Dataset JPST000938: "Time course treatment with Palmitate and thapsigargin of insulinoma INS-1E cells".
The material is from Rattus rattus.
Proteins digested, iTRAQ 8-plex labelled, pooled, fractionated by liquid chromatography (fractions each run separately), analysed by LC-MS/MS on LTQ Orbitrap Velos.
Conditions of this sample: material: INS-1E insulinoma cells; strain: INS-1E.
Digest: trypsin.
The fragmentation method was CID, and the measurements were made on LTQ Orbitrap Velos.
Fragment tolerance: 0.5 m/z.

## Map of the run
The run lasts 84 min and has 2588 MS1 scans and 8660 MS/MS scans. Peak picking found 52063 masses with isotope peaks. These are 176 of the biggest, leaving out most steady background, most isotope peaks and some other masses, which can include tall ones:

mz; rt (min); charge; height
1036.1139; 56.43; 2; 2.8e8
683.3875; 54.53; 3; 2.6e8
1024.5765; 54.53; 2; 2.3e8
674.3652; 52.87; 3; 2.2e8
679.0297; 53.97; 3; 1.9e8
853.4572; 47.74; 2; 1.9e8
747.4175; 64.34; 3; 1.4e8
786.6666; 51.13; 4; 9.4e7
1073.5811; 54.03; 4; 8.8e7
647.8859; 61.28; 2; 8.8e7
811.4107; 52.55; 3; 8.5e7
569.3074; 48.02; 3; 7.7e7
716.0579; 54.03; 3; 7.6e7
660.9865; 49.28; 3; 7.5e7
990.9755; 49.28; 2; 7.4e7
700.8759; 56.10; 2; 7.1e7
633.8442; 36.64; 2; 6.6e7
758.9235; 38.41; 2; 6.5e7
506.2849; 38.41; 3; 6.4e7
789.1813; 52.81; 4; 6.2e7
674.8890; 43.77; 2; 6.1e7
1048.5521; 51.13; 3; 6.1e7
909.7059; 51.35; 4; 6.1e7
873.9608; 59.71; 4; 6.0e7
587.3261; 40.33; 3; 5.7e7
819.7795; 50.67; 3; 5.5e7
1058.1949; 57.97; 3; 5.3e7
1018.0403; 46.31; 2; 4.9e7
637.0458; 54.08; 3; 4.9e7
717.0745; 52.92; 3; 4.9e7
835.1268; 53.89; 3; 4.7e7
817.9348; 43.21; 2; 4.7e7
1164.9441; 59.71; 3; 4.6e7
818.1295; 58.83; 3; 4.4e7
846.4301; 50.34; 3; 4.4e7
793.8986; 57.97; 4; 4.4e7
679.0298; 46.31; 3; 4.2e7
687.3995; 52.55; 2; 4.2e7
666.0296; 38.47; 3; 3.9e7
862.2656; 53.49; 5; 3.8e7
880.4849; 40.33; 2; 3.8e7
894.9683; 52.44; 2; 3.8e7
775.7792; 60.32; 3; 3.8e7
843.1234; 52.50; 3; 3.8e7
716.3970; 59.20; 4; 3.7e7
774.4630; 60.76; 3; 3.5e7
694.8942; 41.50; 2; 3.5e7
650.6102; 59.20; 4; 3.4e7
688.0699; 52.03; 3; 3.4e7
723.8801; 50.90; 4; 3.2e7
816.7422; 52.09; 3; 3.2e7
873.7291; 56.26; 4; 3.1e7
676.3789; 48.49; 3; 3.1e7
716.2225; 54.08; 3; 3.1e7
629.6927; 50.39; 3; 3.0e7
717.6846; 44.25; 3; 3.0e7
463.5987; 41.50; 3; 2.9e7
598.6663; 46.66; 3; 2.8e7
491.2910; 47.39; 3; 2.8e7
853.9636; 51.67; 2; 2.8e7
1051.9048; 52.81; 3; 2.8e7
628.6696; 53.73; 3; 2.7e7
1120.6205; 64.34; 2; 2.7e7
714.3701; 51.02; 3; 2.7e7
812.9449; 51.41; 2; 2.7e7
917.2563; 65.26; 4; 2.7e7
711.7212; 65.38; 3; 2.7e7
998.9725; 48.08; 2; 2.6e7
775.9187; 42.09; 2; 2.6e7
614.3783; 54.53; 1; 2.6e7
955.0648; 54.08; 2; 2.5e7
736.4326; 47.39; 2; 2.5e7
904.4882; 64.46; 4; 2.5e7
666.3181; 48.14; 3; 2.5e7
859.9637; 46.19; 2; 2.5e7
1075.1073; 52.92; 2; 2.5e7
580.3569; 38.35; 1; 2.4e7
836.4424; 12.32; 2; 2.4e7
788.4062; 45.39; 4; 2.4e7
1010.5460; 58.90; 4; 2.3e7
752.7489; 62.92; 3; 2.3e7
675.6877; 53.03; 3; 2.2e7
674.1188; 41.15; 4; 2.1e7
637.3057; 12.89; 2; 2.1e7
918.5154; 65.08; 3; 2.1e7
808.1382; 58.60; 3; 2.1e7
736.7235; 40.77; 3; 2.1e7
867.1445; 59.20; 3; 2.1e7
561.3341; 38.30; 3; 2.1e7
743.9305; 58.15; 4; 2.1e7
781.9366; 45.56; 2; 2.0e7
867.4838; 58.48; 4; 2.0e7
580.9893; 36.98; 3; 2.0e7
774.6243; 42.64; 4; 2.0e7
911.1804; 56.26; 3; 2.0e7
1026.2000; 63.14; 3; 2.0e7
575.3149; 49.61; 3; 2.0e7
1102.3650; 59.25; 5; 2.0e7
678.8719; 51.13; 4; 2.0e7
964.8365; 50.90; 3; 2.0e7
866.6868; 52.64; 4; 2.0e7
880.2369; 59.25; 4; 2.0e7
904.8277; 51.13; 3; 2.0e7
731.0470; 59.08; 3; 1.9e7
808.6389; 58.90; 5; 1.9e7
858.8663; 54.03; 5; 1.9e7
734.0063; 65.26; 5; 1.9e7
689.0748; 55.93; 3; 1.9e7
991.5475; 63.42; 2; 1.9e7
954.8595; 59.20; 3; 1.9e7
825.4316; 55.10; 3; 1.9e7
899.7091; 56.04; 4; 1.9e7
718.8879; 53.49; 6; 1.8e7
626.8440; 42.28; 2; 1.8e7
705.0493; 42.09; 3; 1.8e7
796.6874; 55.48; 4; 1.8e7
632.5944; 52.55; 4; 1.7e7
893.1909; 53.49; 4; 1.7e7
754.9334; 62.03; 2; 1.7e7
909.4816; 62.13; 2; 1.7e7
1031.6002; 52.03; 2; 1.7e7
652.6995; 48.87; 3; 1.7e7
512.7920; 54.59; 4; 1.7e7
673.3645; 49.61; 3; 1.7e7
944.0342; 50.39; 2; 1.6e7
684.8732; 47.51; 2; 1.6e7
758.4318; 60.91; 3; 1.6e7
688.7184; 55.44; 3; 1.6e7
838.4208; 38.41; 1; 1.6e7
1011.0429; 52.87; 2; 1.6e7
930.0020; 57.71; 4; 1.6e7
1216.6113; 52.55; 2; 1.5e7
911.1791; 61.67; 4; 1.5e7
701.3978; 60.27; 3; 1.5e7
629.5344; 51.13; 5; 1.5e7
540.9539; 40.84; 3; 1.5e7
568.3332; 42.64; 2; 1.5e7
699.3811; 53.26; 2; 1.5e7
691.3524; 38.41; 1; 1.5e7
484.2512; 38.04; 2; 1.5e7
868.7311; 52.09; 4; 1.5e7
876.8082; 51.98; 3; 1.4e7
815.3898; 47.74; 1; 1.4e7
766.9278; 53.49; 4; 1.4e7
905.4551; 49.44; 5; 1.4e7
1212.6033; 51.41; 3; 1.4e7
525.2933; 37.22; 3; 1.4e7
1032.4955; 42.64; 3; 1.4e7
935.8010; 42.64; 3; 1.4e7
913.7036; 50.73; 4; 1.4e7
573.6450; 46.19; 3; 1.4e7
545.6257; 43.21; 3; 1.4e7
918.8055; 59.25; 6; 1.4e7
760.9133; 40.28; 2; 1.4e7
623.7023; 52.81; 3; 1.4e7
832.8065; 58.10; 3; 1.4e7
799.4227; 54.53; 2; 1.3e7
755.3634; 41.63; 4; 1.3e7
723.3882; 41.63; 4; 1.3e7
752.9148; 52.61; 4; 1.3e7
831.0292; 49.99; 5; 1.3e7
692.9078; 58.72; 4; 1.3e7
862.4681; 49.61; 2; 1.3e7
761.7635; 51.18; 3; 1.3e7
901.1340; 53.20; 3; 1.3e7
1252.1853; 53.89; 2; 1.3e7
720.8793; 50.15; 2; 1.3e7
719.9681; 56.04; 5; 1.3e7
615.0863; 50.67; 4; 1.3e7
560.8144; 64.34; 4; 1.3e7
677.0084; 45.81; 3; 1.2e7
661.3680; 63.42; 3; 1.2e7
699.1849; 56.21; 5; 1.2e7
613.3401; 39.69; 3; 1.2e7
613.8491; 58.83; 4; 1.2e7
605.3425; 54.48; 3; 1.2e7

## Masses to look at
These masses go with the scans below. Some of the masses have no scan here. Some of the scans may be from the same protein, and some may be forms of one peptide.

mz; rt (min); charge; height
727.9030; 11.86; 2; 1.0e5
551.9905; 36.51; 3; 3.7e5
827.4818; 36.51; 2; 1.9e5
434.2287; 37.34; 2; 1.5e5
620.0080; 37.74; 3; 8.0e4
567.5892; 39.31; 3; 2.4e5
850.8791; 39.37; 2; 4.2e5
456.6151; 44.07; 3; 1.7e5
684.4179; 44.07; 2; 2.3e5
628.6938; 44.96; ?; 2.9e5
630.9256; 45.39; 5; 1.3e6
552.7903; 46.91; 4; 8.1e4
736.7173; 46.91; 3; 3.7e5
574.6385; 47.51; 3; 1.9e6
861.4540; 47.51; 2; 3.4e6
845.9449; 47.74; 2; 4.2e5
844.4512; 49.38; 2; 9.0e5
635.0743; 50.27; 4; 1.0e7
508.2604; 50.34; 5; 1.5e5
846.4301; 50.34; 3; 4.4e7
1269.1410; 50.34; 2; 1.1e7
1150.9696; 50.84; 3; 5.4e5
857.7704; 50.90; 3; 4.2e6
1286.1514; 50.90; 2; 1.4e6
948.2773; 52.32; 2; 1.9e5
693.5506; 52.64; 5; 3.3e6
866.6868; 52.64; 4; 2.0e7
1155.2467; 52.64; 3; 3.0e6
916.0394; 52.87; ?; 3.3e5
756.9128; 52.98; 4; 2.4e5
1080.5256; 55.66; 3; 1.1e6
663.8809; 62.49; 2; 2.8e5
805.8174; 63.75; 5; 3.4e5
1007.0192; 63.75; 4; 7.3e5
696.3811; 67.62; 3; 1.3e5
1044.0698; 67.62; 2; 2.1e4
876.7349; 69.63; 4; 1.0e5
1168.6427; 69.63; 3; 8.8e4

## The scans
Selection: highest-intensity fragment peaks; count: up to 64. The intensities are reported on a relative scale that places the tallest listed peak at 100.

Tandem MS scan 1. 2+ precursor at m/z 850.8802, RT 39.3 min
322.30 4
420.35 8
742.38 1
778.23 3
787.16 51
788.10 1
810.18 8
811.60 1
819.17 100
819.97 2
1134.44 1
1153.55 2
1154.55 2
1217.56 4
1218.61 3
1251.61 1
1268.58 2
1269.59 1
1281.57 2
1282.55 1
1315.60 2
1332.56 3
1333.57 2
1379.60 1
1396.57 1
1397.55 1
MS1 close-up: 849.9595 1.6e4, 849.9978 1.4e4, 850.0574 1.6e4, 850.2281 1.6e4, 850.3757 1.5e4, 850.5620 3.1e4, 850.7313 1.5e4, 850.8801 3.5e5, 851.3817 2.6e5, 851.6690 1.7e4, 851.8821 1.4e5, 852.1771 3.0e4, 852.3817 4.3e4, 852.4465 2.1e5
Fragment matches:
322.30 → y2
1281.57 → y11
420.35 → b1
1379.60 → b10
1282.55 → y11 iso1
Proposed peptides: {"[+304.2054]-DM[+15.9949]SGTM[+15.9949]GFSEFR": "90%"}
Source protein: Sorcin (Sri, A0ABK0LNI2, Rattus norvegicus)

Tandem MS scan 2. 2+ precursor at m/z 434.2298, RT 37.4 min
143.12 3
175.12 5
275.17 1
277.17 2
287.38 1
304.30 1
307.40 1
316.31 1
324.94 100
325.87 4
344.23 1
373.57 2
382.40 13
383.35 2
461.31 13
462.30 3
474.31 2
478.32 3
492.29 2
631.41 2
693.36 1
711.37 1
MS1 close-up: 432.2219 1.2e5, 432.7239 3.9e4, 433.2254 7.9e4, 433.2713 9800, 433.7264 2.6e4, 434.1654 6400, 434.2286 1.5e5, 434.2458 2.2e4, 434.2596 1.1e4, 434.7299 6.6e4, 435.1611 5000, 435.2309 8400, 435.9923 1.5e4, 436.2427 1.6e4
Fragment matches: -
Proposed peptides: unknown

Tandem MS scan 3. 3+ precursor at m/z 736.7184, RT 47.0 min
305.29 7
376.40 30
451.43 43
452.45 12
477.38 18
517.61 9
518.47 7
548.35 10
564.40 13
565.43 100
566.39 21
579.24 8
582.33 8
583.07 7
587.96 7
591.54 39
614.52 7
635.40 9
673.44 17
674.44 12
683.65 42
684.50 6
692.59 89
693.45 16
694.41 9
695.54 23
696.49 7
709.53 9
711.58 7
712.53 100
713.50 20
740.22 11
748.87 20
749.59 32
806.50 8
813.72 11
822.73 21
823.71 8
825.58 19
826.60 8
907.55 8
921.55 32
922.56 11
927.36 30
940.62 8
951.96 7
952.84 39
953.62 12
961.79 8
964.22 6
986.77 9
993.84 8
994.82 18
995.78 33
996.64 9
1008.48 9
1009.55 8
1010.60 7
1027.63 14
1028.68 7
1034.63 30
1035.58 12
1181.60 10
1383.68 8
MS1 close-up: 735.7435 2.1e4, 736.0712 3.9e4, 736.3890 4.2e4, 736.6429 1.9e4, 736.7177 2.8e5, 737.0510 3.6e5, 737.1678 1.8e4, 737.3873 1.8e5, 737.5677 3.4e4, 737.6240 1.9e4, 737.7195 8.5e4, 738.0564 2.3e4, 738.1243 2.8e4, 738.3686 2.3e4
Fragment matches:
451.43 → y1
565.43 → y2
712.53 → y3
825.58 → y4
940.62 → y5
1027.63 → y6
587.96 → y7 2+
376.40 → b1
477.38 → b2
564.40 → b3
806.50 → b6
921.55 → b7
1034.63 → b8
1181.60 → b9
591.54 → b9 2+
1383.68 → b11
692.59 → b11 2+
748.87 → b12 2+
822.73 → b13 2+
548.35 → y2-NH3
695.54 → y3-NH3
582.33 → b9-H2O 2+
683.65 → b11-H2O 2+
740.22 → b12-H2O 2+
813.72 → b13-H2O 2+
452.45 → y1 iso1
566.39 → y2 iso1
696.49 → y3-NH3 iso1
713.50 → y3 iso1
826.60 → y4 iso1
1028.68 → y6 iso1
1035.58 → b8 iso1
Proposed peptides: {"[+304.2054]-ATSQGGDLM[+15.9949]SDLFNK[+304.2054]": "99%"}
Source protein: WASH complex subunit 1 (Washc1, B2RYF7, Rattus norvegicus)

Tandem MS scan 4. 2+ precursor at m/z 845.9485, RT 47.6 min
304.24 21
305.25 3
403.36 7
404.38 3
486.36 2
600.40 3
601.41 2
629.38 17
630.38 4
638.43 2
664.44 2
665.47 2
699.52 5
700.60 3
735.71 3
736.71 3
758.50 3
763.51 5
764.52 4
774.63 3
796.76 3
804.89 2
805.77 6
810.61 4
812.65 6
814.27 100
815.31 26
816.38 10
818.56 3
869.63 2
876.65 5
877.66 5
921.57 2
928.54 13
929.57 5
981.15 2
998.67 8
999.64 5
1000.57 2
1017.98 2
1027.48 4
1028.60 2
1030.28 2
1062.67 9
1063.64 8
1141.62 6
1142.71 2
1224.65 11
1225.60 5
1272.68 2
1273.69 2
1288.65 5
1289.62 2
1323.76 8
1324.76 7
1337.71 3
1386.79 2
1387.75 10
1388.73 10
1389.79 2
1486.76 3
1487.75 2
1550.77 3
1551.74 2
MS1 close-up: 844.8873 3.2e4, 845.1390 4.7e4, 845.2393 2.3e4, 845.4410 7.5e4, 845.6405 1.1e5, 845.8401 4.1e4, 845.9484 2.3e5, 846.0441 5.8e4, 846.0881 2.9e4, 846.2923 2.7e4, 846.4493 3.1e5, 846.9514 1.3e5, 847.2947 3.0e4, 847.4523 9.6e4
Fragment matches:
304.24 → y2
629.38 → y5
758.50 → y6
928.54 → y8
664.44 → b3
763.51 → b4
876.65 → b5
1062.67 → b7
1272.68 → b9
1387.75 → b10
1141.62 → b8-H2O
630.38 → y5 iso1
929.57 → y8 iso1
1063.64 → b7 iso1
1388.73 → b10 iso1
Proposed peptides: {"[+304.2054]-IMN[+0.9840]VIGEPIDER": "90%"}
Source protein: ATP synthase F(1) complex catalytic subunit beta, mitochondrial (Atp5f1b, P10719, Rattus norvegicus)

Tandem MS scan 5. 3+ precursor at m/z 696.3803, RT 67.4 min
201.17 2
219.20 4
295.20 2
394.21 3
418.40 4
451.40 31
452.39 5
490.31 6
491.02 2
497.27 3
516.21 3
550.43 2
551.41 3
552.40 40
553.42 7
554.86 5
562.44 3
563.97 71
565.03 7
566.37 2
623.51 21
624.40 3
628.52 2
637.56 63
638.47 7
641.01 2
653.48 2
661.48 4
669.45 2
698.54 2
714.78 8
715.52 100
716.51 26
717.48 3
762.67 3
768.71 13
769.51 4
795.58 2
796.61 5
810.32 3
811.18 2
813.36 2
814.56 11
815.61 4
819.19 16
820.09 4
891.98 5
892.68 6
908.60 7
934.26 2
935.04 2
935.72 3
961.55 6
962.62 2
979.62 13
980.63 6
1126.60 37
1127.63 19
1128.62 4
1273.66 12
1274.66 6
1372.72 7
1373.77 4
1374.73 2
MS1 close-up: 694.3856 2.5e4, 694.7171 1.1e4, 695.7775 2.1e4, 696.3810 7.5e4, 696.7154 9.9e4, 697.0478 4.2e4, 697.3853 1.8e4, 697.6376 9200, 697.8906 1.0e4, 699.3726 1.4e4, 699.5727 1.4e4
Fragment matches:
451.40 → y1
552.40 → y2
715.52 → y3
814.56 → y4
418.40 → b1
795.58 → b4
908.60 → b5
979.62 → b6
490.31 → b6 2+
1126.60 → b7
563.97 → b7 2+
1273.66 → b8
637.56 → b8 2+
1372.72 → b9
768.71 → b10 2+
819.19 → b11 2+
796.61 → y4-H2O
452.39 → y1 iso1
553.42 → y2 iso1
716.51 → y3 iso1
815.61 → y4 iso1
980.63 → b6 iso1
1127.63 → b7 iso1
1274.66 → b8 iso1
1373.77 → b9 iso1
Proposed peptides: {"[+304.2054]-LFDDLAM[+15.9949]FVYTK[+304.2054]": "99%"}
Source protein: Peroxisomal biogenesis factor 11 gamma (Pex11g, D4AEJ6, Rattus norvegicus)

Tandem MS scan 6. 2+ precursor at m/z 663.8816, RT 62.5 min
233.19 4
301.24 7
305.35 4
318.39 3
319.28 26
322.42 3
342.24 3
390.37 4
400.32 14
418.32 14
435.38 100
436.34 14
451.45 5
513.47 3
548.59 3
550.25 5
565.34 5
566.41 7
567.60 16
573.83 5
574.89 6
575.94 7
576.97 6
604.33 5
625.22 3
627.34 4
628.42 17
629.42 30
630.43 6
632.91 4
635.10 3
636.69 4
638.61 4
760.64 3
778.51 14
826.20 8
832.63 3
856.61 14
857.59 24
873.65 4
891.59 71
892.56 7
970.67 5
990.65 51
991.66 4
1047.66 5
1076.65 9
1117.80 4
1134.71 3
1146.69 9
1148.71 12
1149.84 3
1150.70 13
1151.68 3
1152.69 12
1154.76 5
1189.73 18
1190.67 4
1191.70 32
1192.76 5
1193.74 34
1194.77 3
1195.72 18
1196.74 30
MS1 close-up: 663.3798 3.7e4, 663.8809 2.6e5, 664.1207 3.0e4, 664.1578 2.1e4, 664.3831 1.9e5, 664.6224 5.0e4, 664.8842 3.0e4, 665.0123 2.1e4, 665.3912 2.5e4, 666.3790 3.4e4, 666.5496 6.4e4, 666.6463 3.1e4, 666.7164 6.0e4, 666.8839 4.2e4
Fragment matches: -
Proposed peptides: none found

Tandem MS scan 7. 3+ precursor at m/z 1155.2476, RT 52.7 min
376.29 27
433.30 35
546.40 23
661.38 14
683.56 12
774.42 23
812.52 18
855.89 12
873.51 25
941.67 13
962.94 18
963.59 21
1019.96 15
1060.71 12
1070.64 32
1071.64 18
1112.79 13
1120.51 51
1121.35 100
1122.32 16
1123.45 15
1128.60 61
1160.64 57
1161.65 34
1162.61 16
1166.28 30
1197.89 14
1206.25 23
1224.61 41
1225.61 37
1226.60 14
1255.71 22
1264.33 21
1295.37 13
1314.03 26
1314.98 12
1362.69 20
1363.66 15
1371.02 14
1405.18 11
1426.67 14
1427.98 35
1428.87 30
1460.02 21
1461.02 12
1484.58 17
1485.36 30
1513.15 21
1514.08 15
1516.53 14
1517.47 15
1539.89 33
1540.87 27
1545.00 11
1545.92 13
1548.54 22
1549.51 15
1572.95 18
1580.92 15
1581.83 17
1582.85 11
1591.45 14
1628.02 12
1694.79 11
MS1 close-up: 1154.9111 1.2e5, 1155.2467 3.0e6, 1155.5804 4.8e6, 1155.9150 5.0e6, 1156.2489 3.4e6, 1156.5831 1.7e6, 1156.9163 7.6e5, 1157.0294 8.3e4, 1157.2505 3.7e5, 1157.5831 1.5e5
Fragment matches:
376.29 → y3
1224.61 → y11
1426.67 → y13
1539.89 → y14
1197.89 → y21 2+
1460.02 → y25 2+
1516.53 → y26 2+
433.30 → b1
546.40 → b2
683.56 → b3
812.52 → b4
1070.64 → b6
1581.83 → b10
962.94 → b13 2+
1019.96 → b14 2+
1120.51 → b16 2+
1264.33 → b19 2+
1314.03 → b20 2+
1545.00 → b24 2+
1071.64 → b6 iso1
1225.61 → y11 iso1
1540.87 → y14 iso1
1582.85 → b10 iso1
Proposed peptides: {"[+304.2054]-QIHEEEIRELQSQISDTSVVLSM[+15.9949]DNSR": "99%"}
Source protein: Keratin, type II cytoskeletal 8 (Krt8, Q10758, Rattus norvegicus) (or a close relative)

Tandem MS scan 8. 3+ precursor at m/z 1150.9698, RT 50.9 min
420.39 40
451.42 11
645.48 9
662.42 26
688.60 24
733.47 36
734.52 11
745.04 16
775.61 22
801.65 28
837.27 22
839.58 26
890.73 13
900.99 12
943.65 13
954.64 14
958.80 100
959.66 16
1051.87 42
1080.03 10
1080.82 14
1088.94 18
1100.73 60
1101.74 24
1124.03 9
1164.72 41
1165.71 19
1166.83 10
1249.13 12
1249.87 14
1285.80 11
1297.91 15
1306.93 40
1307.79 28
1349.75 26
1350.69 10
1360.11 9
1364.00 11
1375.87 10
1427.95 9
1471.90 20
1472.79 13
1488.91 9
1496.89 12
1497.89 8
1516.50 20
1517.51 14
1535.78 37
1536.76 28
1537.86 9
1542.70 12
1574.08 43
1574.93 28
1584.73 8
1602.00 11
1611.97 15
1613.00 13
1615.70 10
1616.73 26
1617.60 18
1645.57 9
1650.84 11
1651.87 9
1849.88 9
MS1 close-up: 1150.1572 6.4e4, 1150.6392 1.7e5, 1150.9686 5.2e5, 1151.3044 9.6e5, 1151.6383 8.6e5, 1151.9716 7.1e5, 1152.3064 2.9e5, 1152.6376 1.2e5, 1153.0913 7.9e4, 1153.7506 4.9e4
Fragment matches:
451.42 → y1
839.58 → y4
954.64 → y5
1164.72 → y7
1349.75 → y9
1535.78 → y11
1650.84 → y12
1849.88 → y14
1360.11 → y19 2+
1516.50 → y23 2+
420.39 → b1
662.42 → b4
733.47 → b5
943.65 → b7
1375.87 → b8
688.60 → b8 2+
1488.91 → b9
745.04 → b9 2+
1602.00 → b10
801.65 → b10 2+
837.27 → b11 2+
958.80 → b13 2+
1051.87 → b15 2+
1080.03 → b16 2+
1249.13 → b19 2+
1306.93 → b20 2+
1297.91 → b20-H2O 2+
1574.08 → a10
900.99 → b12 2+ or y19-H2O 3+
1471.90 → b9-NH3 or y22-H2O 2+
734.52 → b5 iso1
1165.71 → y7 iso1
1350.69 → y9 iso1
1536.76 → y11 iso1
1651.87 → y12 iso1
Proposed peptides: {"[+304.2054]-DAGNAPLK[+304.2054]ILAQDGEGQPIDIQM[+15.9949]K[+304.2054]": "99%"}
Source protein: Filamin B (Flnb, A0A0G2JXT8, Rattus norvegicus)

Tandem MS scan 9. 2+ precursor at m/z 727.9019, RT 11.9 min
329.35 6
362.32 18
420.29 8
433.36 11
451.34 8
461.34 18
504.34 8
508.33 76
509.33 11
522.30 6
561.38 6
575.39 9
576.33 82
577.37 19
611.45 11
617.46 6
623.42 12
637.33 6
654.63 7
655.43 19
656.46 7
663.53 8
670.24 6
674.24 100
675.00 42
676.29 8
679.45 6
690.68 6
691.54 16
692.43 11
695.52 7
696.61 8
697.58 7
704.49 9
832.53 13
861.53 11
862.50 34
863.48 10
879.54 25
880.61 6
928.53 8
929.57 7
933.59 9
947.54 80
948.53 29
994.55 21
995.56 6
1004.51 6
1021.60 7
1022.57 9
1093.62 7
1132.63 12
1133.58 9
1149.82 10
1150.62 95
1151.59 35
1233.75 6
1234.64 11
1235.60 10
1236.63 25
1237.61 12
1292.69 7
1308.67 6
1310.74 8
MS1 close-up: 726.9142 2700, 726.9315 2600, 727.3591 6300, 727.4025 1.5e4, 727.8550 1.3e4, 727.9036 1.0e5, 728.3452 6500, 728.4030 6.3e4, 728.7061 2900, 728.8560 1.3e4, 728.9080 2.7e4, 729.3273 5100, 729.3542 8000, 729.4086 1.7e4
Fragment matches:
451.34 → y1
508.33 → y2
623.42 → y3
879.54 → y5
994.55 → y6
1093.62 → y7
362.32 → b1
461.34 → b2
576.33 → b3
704.49 → b4
832.53 → b5
947.54 → b6
1004.51 → b7
861.53 → y5-H2O
862.50 → y5-NH3
433.36 → a2 or y1-H2O
509.33 → y2 iso1
577.37 → b3 iso1
863.48 → y5-NH3 iso1
880.61 → y5 iso1
948.53 → b6 iso1
995.56 → y6 iso1
Proposed peptides: {"[+304.2054]-GVDQQDGK[+304.2054]": "99%"}
Source protein: Caspase-2 (Casp2, P55215, Rattus norvegicus)

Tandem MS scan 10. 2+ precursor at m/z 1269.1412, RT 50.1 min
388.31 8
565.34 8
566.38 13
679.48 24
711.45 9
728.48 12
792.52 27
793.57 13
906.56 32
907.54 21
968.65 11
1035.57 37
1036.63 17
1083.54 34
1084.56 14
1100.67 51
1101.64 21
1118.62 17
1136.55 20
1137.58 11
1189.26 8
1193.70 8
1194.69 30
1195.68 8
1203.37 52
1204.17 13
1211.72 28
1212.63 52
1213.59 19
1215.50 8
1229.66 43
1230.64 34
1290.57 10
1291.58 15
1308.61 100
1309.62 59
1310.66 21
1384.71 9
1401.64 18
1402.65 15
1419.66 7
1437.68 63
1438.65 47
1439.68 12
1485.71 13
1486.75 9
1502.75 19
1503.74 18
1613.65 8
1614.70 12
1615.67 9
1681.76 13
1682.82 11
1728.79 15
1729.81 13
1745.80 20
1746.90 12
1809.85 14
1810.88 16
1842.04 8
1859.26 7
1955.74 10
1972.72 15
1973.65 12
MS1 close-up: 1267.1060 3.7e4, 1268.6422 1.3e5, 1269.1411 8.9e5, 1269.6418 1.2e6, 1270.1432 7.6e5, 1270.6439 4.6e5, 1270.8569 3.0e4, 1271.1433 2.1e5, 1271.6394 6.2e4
Fragment matches:
565.34 → y2
728.48 → y3
1100.67 → y6
1229.66 → y7
1401.64 → y9
1502.75 → y10
1745.80 → y12
566.38 → b2
679.48 → b3
792.52 → b4
906.56 → b5
1035.57 → b6
1136.55 → b7
1193.70 → b8
1308.61 → b9
1437.68 → b10
1681.76 → b12
1809.85 → b13
1203.37 → b15 2+
711.45 → y3-NH3
1083.54 → y6-NH3
1211.72 → y7-H2O
1212.63 → y7-NH3
1384.71 → y9-NH3
1485.71 → y10-NH3
1613.65 → y11-H2O
1614.70 → y11-NH3
1728.79 → y12-NH3
1842.04 → y13-NH3
1118.62 → b7-H2O
1290.57 → b9-H2O
1291.58 → b9-NH3
1419.66 → b10-H2O
793.57 → b4 iso1
907.54 → b5 iso1
1036.63 → b6 iso1
1084.56 → y6-NH3 iso1
1101.64 → y6 iso1
1137.58 → b7 iso1
1213.59 → y7-NH3 iso1
1230.64 → y7 iso1
1309.62 → b9 iso1
1402.65 → y9 iso1
1438.65 → b10 iso1
1486.75 → y10-NH3 iso1
1503.74 → y10 iso1
1615.67 → y11-NH3 iso1
1682.82 → b12 iso1
1729.81 → y12-NH3 iso1
1746.90 → y12 iso1
1810.88 → b13 iso1
Proposed peptides: {"[+304.2054]-TC[+57.0215]LLNETGDEPFQYK[+304.2054]N": "99%"}
Source protein: Glutamine synthetase (Glul, P09606, Rattus norvegicus)

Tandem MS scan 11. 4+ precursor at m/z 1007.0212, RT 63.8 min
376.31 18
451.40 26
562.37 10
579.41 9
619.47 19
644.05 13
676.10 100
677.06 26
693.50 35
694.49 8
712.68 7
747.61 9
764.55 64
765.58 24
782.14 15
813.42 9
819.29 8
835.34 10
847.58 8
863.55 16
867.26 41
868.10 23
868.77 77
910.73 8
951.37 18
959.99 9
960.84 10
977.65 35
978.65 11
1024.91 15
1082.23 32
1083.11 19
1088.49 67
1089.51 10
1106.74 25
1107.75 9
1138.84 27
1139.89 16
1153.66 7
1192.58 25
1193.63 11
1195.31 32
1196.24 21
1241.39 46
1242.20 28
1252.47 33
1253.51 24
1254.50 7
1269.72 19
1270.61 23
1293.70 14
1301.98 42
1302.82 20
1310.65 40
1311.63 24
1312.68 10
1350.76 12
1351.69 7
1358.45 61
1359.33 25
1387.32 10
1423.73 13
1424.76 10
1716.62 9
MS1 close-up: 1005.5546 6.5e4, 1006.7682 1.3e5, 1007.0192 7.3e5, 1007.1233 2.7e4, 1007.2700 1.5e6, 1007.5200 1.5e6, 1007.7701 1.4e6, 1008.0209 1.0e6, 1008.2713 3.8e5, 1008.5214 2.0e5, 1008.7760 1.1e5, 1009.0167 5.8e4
Fragment matches:
451.40 → y1
579.41 → y2
693.50 → y3
764.55 → y4
863.55 → y5
977.65 → y6
1106.74 → y7
1310.65 → y9
1423.73 → y10
712.68 → y10 2+
819.29 → y12 2+
376.31 → b1
619.47 → b9 2+
1350.76 → b10
676.10 → b10 2+
782.14 → b12 2+
867.26 → b14 2+
910.73 → b15 2+
959.99 → b16 2+
1024.91 → b17 2+
1082.23 → b18 2+
1138.84 → b19 2+
1195.31 → b20 2+
1252.47 → b21 2+
1301.98 → b22 2+
1358.45 → b23 2+
562.37 → y2-NH3
1293.70 → y9-NH3
694.49 → y3 iso1
765.58 → y4 iso1
978.65 → y6 iso1
1107.75 → y7 iso1
1311.63 → y9 iso1
1351.69 → b10 iso1
1424.76 → y10 iso1
Proposed peptides: {"[+304.2054]-APGRGMM[+31.9898]EALPDGLSVEDILNVLGM[+15.9949]ENVANQK[+304.2054]": "50%", "[+304.2054]-APGRGM[+31.9898]MEALPDGLSVEDILNVLGM[+15.9949]ENVANQK[+304.2054]": "35%", "other": "15%"}
Source protein: Secretogranin-2 (Scg2, P10362, Rattus norvegicus)

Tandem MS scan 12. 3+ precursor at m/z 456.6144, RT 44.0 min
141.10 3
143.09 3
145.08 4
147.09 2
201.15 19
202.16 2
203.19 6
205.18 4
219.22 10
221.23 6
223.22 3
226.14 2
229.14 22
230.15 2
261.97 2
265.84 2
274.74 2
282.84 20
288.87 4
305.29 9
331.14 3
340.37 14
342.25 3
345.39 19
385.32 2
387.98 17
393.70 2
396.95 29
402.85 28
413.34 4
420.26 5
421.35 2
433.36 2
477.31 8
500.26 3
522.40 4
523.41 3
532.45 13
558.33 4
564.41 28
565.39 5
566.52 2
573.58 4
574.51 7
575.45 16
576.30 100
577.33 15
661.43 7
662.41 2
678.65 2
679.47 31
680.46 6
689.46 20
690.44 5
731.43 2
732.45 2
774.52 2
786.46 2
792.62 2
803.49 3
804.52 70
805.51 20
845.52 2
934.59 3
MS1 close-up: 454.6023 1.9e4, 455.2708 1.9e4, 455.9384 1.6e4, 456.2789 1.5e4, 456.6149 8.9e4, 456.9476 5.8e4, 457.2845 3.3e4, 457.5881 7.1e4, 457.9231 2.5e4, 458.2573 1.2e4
Fragment matches:
564.41 → y2
282.84 → y2 2+
679.47 → y3
340.37 → y3 2+
792.62 → y4
396.95 → y4 2+
420.26 → b1
477.31 → b2
576.30 → b3
689.46 → b4
345.39 → b4 2+
804.52 → b5
402.85 → b5 2+
433.36 → y1-H2O
387.98 → y4-H2O 2+
558.33 → b3-H2O
565.39 → y2 iso1
577.33 → b3 iso1
680.46 → y3 iso1
690.44 → b4 iso1
805.51 → b5 iso1
Proposed peptides: {"[+304.2054]-DGVLDLK[+304.2054]": "99%"}
Source protein: Transcription factor E2F5 (E2f5, Q62814, Rattus norvegicus)

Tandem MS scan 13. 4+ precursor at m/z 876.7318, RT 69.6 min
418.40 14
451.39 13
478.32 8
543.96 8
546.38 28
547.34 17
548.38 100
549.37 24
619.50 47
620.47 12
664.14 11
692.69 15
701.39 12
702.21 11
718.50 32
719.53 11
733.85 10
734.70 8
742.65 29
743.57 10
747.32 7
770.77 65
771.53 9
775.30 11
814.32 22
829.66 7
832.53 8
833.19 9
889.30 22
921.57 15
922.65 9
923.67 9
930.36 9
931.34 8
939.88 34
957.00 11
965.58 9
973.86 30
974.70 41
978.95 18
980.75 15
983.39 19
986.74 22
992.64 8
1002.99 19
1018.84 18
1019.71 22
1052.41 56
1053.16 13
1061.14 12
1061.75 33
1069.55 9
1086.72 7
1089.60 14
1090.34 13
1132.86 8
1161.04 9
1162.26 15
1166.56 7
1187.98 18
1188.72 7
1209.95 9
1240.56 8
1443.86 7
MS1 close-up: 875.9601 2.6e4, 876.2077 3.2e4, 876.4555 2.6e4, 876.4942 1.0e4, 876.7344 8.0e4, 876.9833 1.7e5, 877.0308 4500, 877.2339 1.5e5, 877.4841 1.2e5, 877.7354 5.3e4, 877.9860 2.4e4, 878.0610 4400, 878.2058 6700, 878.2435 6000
Fragment matches:
451.39 → y1
548.38 → y2
619.50 → y3
718.50 → y4
664.14 → y10 2+
770.77 → y13 2+
1052.41 → y18 2+
1166.56 → y20 2+
1209.95 → y21 2+
418.40 → b1
546.38 → b3
829.66 → b6
1086.72 → b9
889.30 → b15 2+
939.88 → b16 2+
983.39 → b17 2+
1061.14 → b19 2+
1089.60 → b20 2+
1240.56 → b23 2+
549.37 → y2 iso1
620.47 → y3 iso1
719.53 → y4 iso1
Proposed peptides: {"[+304.2054]-LGAPVSSGLSDLFDLTSGVGTLSGSYVAPK[+304.2054]": "99%"}
Source protein: AP-1 complex subunit beta-1 (Ap1b1, P52303, Rattus norvegicus)

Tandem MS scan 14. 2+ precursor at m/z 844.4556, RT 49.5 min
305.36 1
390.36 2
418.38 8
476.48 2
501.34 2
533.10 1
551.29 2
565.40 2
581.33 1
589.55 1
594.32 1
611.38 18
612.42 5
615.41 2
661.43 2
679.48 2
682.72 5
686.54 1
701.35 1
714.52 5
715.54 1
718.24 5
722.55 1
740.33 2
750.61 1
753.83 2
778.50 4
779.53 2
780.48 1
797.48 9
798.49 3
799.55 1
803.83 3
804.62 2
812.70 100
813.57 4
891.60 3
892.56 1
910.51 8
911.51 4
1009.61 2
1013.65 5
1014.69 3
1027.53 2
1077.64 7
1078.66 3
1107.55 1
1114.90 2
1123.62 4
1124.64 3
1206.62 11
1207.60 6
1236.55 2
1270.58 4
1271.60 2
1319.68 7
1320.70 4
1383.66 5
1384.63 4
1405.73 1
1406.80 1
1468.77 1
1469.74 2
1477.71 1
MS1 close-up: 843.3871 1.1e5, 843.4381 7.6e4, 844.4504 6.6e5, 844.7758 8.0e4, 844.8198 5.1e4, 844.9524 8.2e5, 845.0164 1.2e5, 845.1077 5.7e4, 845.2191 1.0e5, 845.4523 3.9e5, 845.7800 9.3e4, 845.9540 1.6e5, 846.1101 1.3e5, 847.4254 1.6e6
Fragment matches:
611.38 → y5
740.33 → y6
797.48 → y7
910.51 → y8
1009.61 → y9
1123.62 → y10
1270.58 → y11
418.38 → b1
778.50 → b4
891.60 → b5
1077.64 → b7
661.43 → b3-H2O
612.42 → y5 iso1
779.53 → b4 iso1
798.49 → y7 iso1
911.51 → y8 iso1
1078.66 → b7 iso1
1124.64 → y10 iso1
1271.60 → y11 iso1
Proposed peptides: {"[+304.2054]-IM[+15.9949]NVIGEPID[-18.0106]ER": "75%", "[+304.2054]-IM[+15.9949]NVIGEPIDE[-18.0106]R": "10%", "other": "15%"}
Source protein: ATP synthase F(1) complex catalytic subunit beta, mitochondrial (Atp5f1b, P10719, Rattus norvegicus)

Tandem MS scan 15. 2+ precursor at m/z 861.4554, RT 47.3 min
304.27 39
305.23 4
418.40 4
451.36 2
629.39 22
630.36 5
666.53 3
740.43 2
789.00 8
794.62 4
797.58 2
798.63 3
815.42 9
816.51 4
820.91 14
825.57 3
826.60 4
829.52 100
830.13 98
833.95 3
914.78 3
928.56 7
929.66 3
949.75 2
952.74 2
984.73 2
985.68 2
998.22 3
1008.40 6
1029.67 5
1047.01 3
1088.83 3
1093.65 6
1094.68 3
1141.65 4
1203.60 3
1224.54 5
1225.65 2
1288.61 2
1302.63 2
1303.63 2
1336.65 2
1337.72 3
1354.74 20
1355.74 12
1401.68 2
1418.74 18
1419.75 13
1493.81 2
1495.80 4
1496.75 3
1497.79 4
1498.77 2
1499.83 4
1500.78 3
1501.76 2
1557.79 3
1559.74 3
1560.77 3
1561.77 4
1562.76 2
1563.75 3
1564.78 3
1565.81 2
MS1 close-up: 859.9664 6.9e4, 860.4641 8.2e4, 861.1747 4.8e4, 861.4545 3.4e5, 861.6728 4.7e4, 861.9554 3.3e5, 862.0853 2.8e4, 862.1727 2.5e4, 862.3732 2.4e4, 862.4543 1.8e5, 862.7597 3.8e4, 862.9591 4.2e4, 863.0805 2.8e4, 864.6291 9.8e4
Against scan 4, this peptide measures about 31.01 Da heavier. Recurring here: scan 4's y2, y5 and y8. Shifted by that mass: scan 4's b4 to 794.62, b7 to 1093.65, b10 to 1418.74.
Fragment matches:
304.27 → y2
629.39 → y5
815.42 → y7
928.56 → y8
1141.65 → y10
418.40 → b1
794.62 → b4
1093.65 → b7
1418.74 → b10
740.43 → y6-H2O
630.36 → y5 iso1
816.51 → y7 iso1
929.66 → y8 iso1
1094.68 → b7 iso1
1419.75 → b10 iso1
Proposed peptides: {"[+304.2054]-IM[+31.9898]NVIGEPIDER": "90%"}
Source protein: ATP synthase F(1) complex catalytic subunit beta, mitochondrial (Atp5f1b, P10719, Rattus norvegicus)

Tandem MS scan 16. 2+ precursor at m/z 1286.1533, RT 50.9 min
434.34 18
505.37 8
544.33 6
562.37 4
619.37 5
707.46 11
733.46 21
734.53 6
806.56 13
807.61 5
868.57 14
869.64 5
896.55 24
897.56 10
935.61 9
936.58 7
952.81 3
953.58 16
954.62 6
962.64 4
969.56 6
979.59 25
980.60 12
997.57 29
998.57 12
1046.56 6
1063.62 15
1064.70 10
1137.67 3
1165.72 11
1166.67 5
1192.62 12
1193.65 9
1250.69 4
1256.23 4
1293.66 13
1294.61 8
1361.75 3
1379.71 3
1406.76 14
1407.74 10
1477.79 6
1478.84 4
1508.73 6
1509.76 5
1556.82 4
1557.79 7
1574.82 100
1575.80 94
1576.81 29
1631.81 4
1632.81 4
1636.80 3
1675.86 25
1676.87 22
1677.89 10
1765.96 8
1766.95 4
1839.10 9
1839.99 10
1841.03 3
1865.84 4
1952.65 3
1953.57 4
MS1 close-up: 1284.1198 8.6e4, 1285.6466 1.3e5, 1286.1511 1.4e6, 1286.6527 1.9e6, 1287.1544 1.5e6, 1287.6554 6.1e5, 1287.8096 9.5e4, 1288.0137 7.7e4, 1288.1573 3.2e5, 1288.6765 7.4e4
Fragment matches:
707.46 → y6
806.56 → y7
935.61 → y8
1063.62 → y9
1192.62 → y10
1293.66 → y11
1406.76 → y12
1477.79 → y13
1574.82 → y14
1675.86 → y15
1839.10 → y16
434.34 → b1
505.37 → b2
562.37 → b3
619.37 → b4
733.46 → b5
896.55 → b6
997.57 → b7
1165.72 → b9
1379.71 → b11
1508.73 → b12
1636.80 → b13
1765.96 → b14
1046.56 → y9-NH3
1556.82 → y14-H2O
1557.79 → y14-NH3
979.59 → b7-H2O
1361.75 → b11-H2O
868.57 → a6
969.56 → a7
1137.67 → a9
1250.69 → a10
734.53 → b5 iso1
807.61 → y7 iso1
897.56 → b6 iso1
998.57 → b7 iso1
1064.70 → y9 iso1
1166.67 → b9 iso1
1193.65 → y10 iso1
1294.61 → y11 iso1
1407.74 → y12 iso1
1478.84 → y13 iso1
1509.76 → b12 iso1
1575.80 → y14 iso1
1676.87 → y15 iso1
1766.95 → b14 iso1
1839.99 → y16 iso1
Proposed peptides: {"[+304.2054]-EAGGNYTPALTEQEVYAQVAR": "99%"}
Source protein: Paired amphipathic helix protein Sin3a (Sin3a, D3ZBP2, Rattus norvegicus)

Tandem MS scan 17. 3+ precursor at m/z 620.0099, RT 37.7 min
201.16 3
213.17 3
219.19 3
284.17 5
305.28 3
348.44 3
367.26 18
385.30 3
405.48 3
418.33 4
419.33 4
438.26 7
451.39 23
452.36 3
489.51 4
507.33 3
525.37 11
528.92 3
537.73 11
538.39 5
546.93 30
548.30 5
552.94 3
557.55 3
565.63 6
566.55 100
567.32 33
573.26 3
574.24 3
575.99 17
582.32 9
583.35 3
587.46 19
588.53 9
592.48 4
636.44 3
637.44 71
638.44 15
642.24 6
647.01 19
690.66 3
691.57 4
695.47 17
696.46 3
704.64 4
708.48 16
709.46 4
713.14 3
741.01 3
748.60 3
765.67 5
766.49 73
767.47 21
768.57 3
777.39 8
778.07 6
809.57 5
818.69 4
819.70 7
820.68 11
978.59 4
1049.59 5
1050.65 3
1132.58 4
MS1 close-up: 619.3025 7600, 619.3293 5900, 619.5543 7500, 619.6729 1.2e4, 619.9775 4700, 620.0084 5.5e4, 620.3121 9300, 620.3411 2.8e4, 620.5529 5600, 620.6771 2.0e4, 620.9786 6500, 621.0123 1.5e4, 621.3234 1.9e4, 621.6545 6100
Fragment matches:
451.39 → y1
566.55 → y2
637.44 → y3
708.48 → y4
809.57 → y5
546.93 → y8 2+
419.33 → b1
695.47 → b3
766.49 → b4
978.59 → b6
1049.59 → b7
525.37 → b7 2+
575.99 → b8 2+
647.01 → b10 2+
582.32 → b2 or y9 2+
452.36 → y1 iso1
638.44 → y3 iso1
696.46 → b3 iso1
709.46 → y4 iso1
767.47 → b4 iso1
1050.65 → b7 iso1
Proposed peptides: {"[+304.2054]-NYLAPDATAADK[+304.2054]": "99%"}
Source protein: ALF transcription elongation factor 4 (Aff4, A0A8I6GGV9, Rattus norvegicus)

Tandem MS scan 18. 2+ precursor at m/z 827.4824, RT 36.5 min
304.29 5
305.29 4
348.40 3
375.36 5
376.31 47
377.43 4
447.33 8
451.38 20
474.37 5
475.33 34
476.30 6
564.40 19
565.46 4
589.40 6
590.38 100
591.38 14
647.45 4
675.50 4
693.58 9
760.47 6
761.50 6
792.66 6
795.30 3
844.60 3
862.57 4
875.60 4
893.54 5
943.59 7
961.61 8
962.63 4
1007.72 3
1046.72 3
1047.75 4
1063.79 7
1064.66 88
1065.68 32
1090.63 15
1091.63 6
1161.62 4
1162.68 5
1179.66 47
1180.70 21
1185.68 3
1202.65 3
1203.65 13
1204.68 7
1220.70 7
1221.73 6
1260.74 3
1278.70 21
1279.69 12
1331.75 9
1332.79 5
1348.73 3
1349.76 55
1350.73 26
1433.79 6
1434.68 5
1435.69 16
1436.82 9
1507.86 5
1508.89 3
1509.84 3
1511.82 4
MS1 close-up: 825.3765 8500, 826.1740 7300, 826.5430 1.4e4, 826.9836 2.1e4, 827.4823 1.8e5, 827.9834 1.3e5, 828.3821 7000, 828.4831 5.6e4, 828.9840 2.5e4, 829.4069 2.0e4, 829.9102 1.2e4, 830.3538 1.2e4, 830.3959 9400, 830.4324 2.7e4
Fragment matches:
451.38 → y1
564.40 → y2
693.58 → y3
792.66 → y4
893.54 → y5
1007.72 → y6
1064.66 → y7
1179.66 → y8
1278.70 → y9
376.31 → b1
475.33 → b2
590.38 → b3
647.45 → b4
862.57 → b6
961.61 → b7
1090.63 → b8
1203.65 → b9
675.50 → y3-H2O
875.60 → y5-H2O
1046.72 → y7-H2O
1161.62 → y8-H2O
1162.68 → y8-NH3
1260.74 → y9-H2O
844.60 → b6-H2O
943.59 → b7-H2O
1185.68 → b9-H2O
348.40 → a1
447.33 → a2
377.43 → b1 iso1
476.30 → b2 iso1
565.46 → y2 iso1
591.38 → b3 iso1
962.63 → b7 iso1
1065.68 → y7 iso1
1091.63 → b8 iso1
1180.70 → y8 iso1
1204.68 → b9 iso1
1279.69 → y9 iso1
Proposed peptides: {"[+304.2054]-AVDGNTVELK[+304.2054]": "99%"}
Source protein: Heterogeneous nuclear ribonucleoprotein A0 (Hnrnpa0, A0ABK0LU98, Rattus norvegicus)

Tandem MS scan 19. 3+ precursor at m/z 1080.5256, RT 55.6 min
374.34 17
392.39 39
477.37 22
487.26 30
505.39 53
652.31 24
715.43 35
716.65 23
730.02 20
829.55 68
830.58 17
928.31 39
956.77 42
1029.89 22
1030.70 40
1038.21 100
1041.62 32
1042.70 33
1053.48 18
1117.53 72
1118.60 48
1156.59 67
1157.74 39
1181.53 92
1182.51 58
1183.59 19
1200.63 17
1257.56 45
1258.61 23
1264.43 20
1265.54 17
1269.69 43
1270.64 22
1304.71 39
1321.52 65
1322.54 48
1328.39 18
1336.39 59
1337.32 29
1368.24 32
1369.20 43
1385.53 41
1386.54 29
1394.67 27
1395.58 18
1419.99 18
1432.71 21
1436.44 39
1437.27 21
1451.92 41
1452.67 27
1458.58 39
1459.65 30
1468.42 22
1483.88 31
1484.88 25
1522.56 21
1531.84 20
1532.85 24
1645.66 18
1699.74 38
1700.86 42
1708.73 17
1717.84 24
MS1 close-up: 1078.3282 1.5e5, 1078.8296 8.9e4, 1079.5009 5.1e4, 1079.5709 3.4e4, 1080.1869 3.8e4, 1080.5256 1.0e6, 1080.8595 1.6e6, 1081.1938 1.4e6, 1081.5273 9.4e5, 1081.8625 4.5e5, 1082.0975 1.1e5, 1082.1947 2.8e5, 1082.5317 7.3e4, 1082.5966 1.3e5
Fragment matches:
1181.53 → y10
1385.53 → y12
1522.56 → y13
1708.73 → y15
1042.70 → y18 2+
1368.24 → y24 2+
392.39 → b1
505.39 → b2
715.43 → b4
829.55 → b5
1041.62 → b7
1156.59 → b8
1269.69 → b9
1432.71 → b10
1531.84 → b11
1717.84 → b13
928.31 → b14 2+
956.77 → b15 2+
1029.89 → b16 2+
1304.71 → b21 2+
1369.20 → b22 2+
1483.88 → b24 2+
477.37 → a2
830.58 → b5 iso1
1182.51 → y10 iso1
1270.64 → b9 iso1
1386.54 → y12 iso1
Proposed peptides: {"[+304.2054]-SLPINPDDLYVSVHGM[+15.9949]PFSAM[+15.9949]ENDVR": "99%"}
Source protein: RNA-binding protein 12 (Rbm12, A0A9K3Y8G9, Rattus norvegicus)

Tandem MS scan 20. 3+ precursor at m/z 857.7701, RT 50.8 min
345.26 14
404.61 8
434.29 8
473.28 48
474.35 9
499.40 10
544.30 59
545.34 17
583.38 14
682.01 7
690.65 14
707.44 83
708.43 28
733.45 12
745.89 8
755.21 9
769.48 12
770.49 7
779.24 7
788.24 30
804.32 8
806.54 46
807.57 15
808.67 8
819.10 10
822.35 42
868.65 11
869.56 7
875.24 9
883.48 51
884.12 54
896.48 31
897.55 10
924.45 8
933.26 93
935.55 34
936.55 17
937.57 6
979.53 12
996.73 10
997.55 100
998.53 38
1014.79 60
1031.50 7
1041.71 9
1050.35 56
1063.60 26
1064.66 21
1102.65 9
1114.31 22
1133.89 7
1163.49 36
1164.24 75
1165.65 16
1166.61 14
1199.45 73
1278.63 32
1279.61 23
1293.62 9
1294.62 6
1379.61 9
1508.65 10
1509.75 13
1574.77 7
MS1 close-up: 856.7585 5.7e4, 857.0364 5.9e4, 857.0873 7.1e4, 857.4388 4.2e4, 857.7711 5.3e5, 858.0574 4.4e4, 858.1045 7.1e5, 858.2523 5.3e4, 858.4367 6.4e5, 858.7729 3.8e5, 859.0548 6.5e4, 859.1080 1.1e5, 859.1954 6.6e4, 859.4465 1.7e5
Same neutral mass as scan 16, in a different charge state and at about the same time. The peaks in common include scan 16's b11, b12, y6, y7, y8, y9, y11 and y14.
Fragment matches:
345.26 → y3
473.28 → y4
544.30 → y5
707.44 → y6
806.54 → y7
935.55 → y8
1063.60 → y9
1293.62 → y11
1574.77 → y14
788.24 → y14 2+
434.29 → b1
733.45 → b5
896.48 → b6
997.55 → b7
499.40 → b7 2+
1165.65 → b9
583.38 → b9 2+
1278.63 → b10
1379.61 → b11
690.65 → b11 2+
1508.65 → b12
755.21 → b12 2+
819.10 → b13 2+
883.48 → b14 2+
933.26 → b15 2+
1014.79 → b16 2+
1050.35 → b17 2+
1114.31 → b18 2+
1163.49 → b19 2+
1199.45 → b20 2+
996.73 → y18-H2O 2+
979.53 → b7-H2O
745.89 → b12-H2O 2+
474.35 → y4 iso1
545.34 → y5 iso1
708.43 → y6 iso1
807.57 → y7 iso1
897.55 → b6 iso1
936.55 → y8 iso1
998.53 → b7 iso1
1064.66 → y9 iso1
1166.61 → b9 iso1
1279.61 → b10 iso1
1294.62 → y11 iso1
Proposed peptides: {"[+304.2054]-EAGGNYTPALTEQEVYAQVAR": "99%"}
Source protein: Paired amphipathic helix protein Sin3a (Sin3a, D3ZBP2, Rattus norvegicus)

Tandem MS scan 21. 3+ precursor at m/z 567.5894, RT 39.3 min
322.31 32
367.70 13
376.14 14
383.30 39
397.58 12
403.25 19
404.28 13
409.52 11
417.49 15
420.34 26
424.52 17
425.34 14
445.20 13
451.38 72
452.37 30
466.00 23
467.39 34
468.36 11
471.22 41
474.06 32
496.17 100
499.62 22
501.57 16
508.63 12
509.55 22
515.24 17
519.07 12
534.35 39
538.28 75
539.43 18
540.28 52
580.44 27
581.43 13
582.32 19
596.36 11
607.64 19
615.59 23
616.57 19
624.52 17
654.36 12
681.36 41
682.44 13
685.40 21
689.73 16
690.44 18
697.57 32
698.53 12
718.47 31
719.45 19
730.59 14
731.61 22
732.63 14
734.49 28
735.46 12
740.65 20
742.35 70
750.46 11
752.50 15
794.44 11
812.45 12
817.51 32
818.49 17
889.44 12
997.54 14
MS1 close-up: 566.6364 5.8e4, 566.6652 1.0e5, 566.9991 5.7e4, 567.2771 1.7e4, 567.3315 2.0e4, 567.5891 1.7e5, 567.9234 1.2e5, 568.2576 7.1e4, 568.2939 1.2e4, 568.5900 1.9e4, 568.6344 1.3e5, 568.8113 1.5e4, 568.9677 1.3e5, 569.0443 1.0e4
Fragment matches:
322.31 → y2
451.38 → y3
538.28 → y4
685.40 → y5
742.35 → y6
889.44 → y7
445.20 → y7 2+
496.17 → y8 2+
420.34 → b1
654.36 → b3
812.45 → b5
582.32 → b8 2+
690.44 → b10 2+
794.44 → b5-H2O
681.36 → b10-H2O 2+
452.37 → y3 iso1
Proposed peptides: {"[+304.2054]-DM[+15.9949]SGTM[+15.9949]GFSEFR": "99%"}
Source protein: Sorcin (Sri, A0ABK0LNI2, Rattus norvegicus)

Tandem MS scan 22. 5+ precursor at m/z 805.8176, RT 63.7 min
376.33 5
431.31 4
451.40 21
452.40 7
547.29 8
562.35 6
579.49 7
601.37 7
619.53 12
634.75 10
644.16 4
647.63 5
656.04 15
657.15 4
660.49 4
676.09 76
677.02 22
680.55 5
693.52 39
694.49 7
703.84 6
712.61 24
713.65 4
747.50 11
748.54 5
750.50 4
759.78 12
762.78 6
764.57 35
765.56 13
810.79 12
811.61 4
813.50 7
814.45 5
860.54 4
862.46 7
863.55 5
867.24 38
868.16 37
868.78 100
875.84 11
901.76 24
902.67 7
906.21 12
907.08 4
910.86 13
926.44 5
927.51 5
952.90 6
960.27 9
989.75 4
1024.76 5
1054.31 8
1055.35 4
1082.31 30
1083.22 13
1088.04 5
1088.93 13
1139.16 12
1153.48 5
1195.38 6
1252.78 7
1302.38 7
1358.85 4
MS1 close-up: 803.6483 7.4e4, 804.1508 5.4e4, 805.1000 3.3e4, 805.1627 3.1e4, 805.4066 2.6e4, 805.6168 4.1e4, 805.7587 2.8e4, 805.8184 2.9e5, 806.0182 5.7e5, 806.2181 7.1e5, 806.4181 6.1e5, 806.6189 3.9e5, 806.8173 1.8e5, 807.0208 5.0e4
Fragment matches:
451.40 → y1
579.49 → y2
693.52 → y3
764.57 → y4
656.04 → y9 2+
712.61 → y10 2+
875.84 → y13 2+
989.75 → y15 2+
1054.31 → y16 2+
376.33 → b1
619.53 → b9 2+
676.09 → b10 2+
810.79 → b13 2+
867.24 → b14 2+
910.86 → b15 2+
960.27 → b16 2+
1024.76 → b17 2+
1082.31 → b18 2+
747.50 → y4-NH3
901.76 → b15-H2O 2+
452.40 → y1 iso1
694.49 → y3 iso1
748.54 → y4-NH3 iso1
765.56 → y4 iso1
Proposed peptides: {"[+304.2054]-APGRGMM[+31.9898]EALPDGLSVEDILNVLGM[+15.9949]ENVANQK[+304.2054]": "45%", "[+304.2054]-APGRGM[+31.9898]MEALPDGLSVEDILNVLGM[+15.9949]ENVANQK[+304.2054]": "40%", "other": "15%"}
Source protein: Secretogranin-2 (Scg2, P10362, Rattus norvegicus)

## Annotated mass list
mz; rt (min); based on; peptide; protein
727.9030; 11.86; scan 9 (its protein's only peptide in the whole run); [+304.2054]-GVDQQDGK[+304.2054]; Casp2 (rests on one peptide)
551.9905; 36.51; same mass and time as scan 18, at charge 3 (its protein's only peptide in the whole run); [+304.2054]-AVDGNTVELK[+304.2054]; Hnrnpa0 (rests on one peptide)
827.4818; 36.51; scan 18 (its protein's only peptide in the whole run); [+304.2054]-AVDGNTVELK[+304.2054]; Hnrnpa0 (rests on one peptide)
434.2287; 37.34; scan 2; not assigned; -
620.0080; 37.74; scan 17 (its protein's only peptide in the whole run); [+304.2054]-NYLAPDATAADK[+304.2054]; Aff4 (rests on one peptide)
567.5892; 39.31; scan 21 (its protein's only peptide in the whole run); [+304.2054]-DM[+15.9949]SGTM[+15.9949]GFSEFR; Sri (rests on one peptide)
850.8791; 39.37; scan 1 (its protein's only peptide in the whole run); [+304.2054]-DM[+15.9949]SGTM[+15.9949]GFSEFR; Sri (rests on one peptide)
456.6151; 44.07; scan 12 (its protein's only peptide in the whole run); [+304.2054]-DGVLDLK[+304.2054]; E2f5 (rests on one peptide)
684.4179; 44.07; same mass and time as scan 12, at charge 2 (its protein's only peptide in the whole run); [+304.2054]-DGVLDLK[+304.2054]; E2f5 (rests on one peptide)
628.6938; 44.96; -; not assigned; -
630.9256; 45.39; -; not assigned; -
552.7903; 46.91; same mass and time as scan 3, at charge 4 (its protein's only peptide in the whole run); [+304.2054]-ATSQGGDLM[+15.9949]SDLFNK[+304.2054]; Washc1 (rests on one peptide)
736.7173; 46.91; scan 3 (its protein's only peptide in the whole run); [+304.2054]-ATSQGGDLM[+15.9949]SDLFNK[+304.2054]; Washc1 (rests on one peptide)
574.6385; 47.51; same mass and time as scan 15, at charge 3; [+304.2054]-IM[+31.9898]NVIGEPIDER; Atp5f1b
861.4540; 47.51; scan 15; [+304.2054]-IM[+31.9898]NVIGEPIDER; Atp5f1b
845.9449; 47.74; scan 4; [+304.2054]-IMN[+0.9840]VIGEPIDER; Atp5f1b
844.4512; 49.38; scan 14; [+304.2054]-IM[+15.9949]NVIGEPID[-18.0106]ER (site uncertain); Atp5f1b
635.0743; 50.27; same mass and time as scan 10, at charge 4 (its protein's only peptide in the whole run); [+304.2054]-TC[+57.0215]LLNETGDEPFQYK[+304.2054]N; Glul (rests on one peptide)
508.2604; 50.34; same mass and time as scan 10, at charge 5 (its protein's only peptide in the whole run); [+304.2054]-TC[+57.0215]LLNETGDEPFQYK[+304.2054]N; Glul (rests on one peptide)
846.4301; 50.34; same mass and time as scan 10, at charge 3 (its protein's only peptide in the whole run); [+304.2054]-TC[+57.0215]LLNETGDEPFQYK[+304.2054]N; Glul (rests on one peptide)
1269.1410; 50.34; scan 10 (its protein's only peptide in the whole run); [+304.2054]-TC[+57.0215]LLNETGDEPFQYK[+304.2054]N; Glul (rests on one peptide)
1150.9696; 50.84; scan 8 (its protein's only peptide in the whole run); [+304.2054]-DAGNAPLK[+304.2054]ILAQDGEGQPIDIQM[+15.9949]K[+304.2054]; Flnb (rests on one peptide)
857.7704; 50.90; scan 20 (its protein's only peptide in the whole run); [+304.2054]-EAGGNYTPALTEQEVYAQVAR; Sin3a (rests on one peptide)
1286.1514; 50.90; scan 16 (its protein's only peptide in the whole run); [+304.2054]-EAGGNYTPALTEQEVYAQVAR; Sin3a (rests on one peptide)
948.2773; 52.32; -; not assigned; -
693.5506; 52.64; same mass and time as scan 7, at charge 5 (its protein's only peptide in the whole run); [+304.2054]-QIHEEEIRELQSQISDTSVVLSM[+15.9949]DNSR; Krt8 (or a close relative) (rests on one peptide)
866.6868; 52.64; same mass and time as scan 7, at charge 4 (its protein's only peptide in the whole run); [+304.2054]-QIHEEEIRELQSQISDTSVVLSM[+15.9949]DNSR; Krt8 (or a close relative) (rests on one peptide)
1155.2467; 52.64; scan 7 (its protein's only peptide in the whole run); [+304.2054]-QIHEEEIRELQSQISDTSVVLSM[+15.9949]DNSR; Krt8 (or a close relative) (rests on one peptide)
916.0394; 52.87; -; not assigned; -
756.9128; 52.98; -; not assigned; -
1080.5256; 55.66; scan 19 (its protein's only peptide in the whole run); [+304.2054]-SLPINPDDLYVSVHGM[+15.9949]PFSAM[+15.9949]ENDVR; Rbm12 (rests on one peptide)
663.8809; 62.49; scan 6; not assigned; -
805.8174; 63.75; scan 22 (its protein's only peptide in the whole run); [+304.2054]-APGRGMM[+31.9898]EALPDGLSVEDILNVLGM[+15.9949]ENVANQK[+304.2054] (site uncertain); Scg2 (rests on one peptide)
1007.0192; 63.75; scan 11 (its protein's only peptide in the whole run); [+304.2054]-APGRGMM[+31.9898]EALPDGLSVEDILNVLGM[+15.9949]ENVANQK[+304.2054] (site uncertain); Scg2 (rests on one peptide)
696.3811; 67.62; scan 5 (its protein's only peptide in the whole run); [+304.2054]-LFDDLAM[+15.9949]FVYTK[+304.2054]; Pex11g (rests on one peptide)
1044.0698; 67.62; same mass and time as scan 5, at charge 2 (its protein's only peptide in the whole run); [+304.2054]-LFDDLAM[+15.9949]FVYTK[+304.2054]; Pex11g (rests on one peptide)
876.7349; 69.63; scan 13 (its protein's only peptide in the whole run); [+304.2054]-LGAPVSSGLSDLFDLTSGVGTLSGSYVAPK[+304.2054]; Ap1b1 (rests on one peptide)
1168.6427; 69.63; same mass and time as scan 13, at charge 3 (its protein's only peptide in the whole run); [+304.2054]-LGAPVSSGLSDLFDLTSGVGTLSGSYVAPK[+304.2054]; Ap1b1 (rests on one peptide)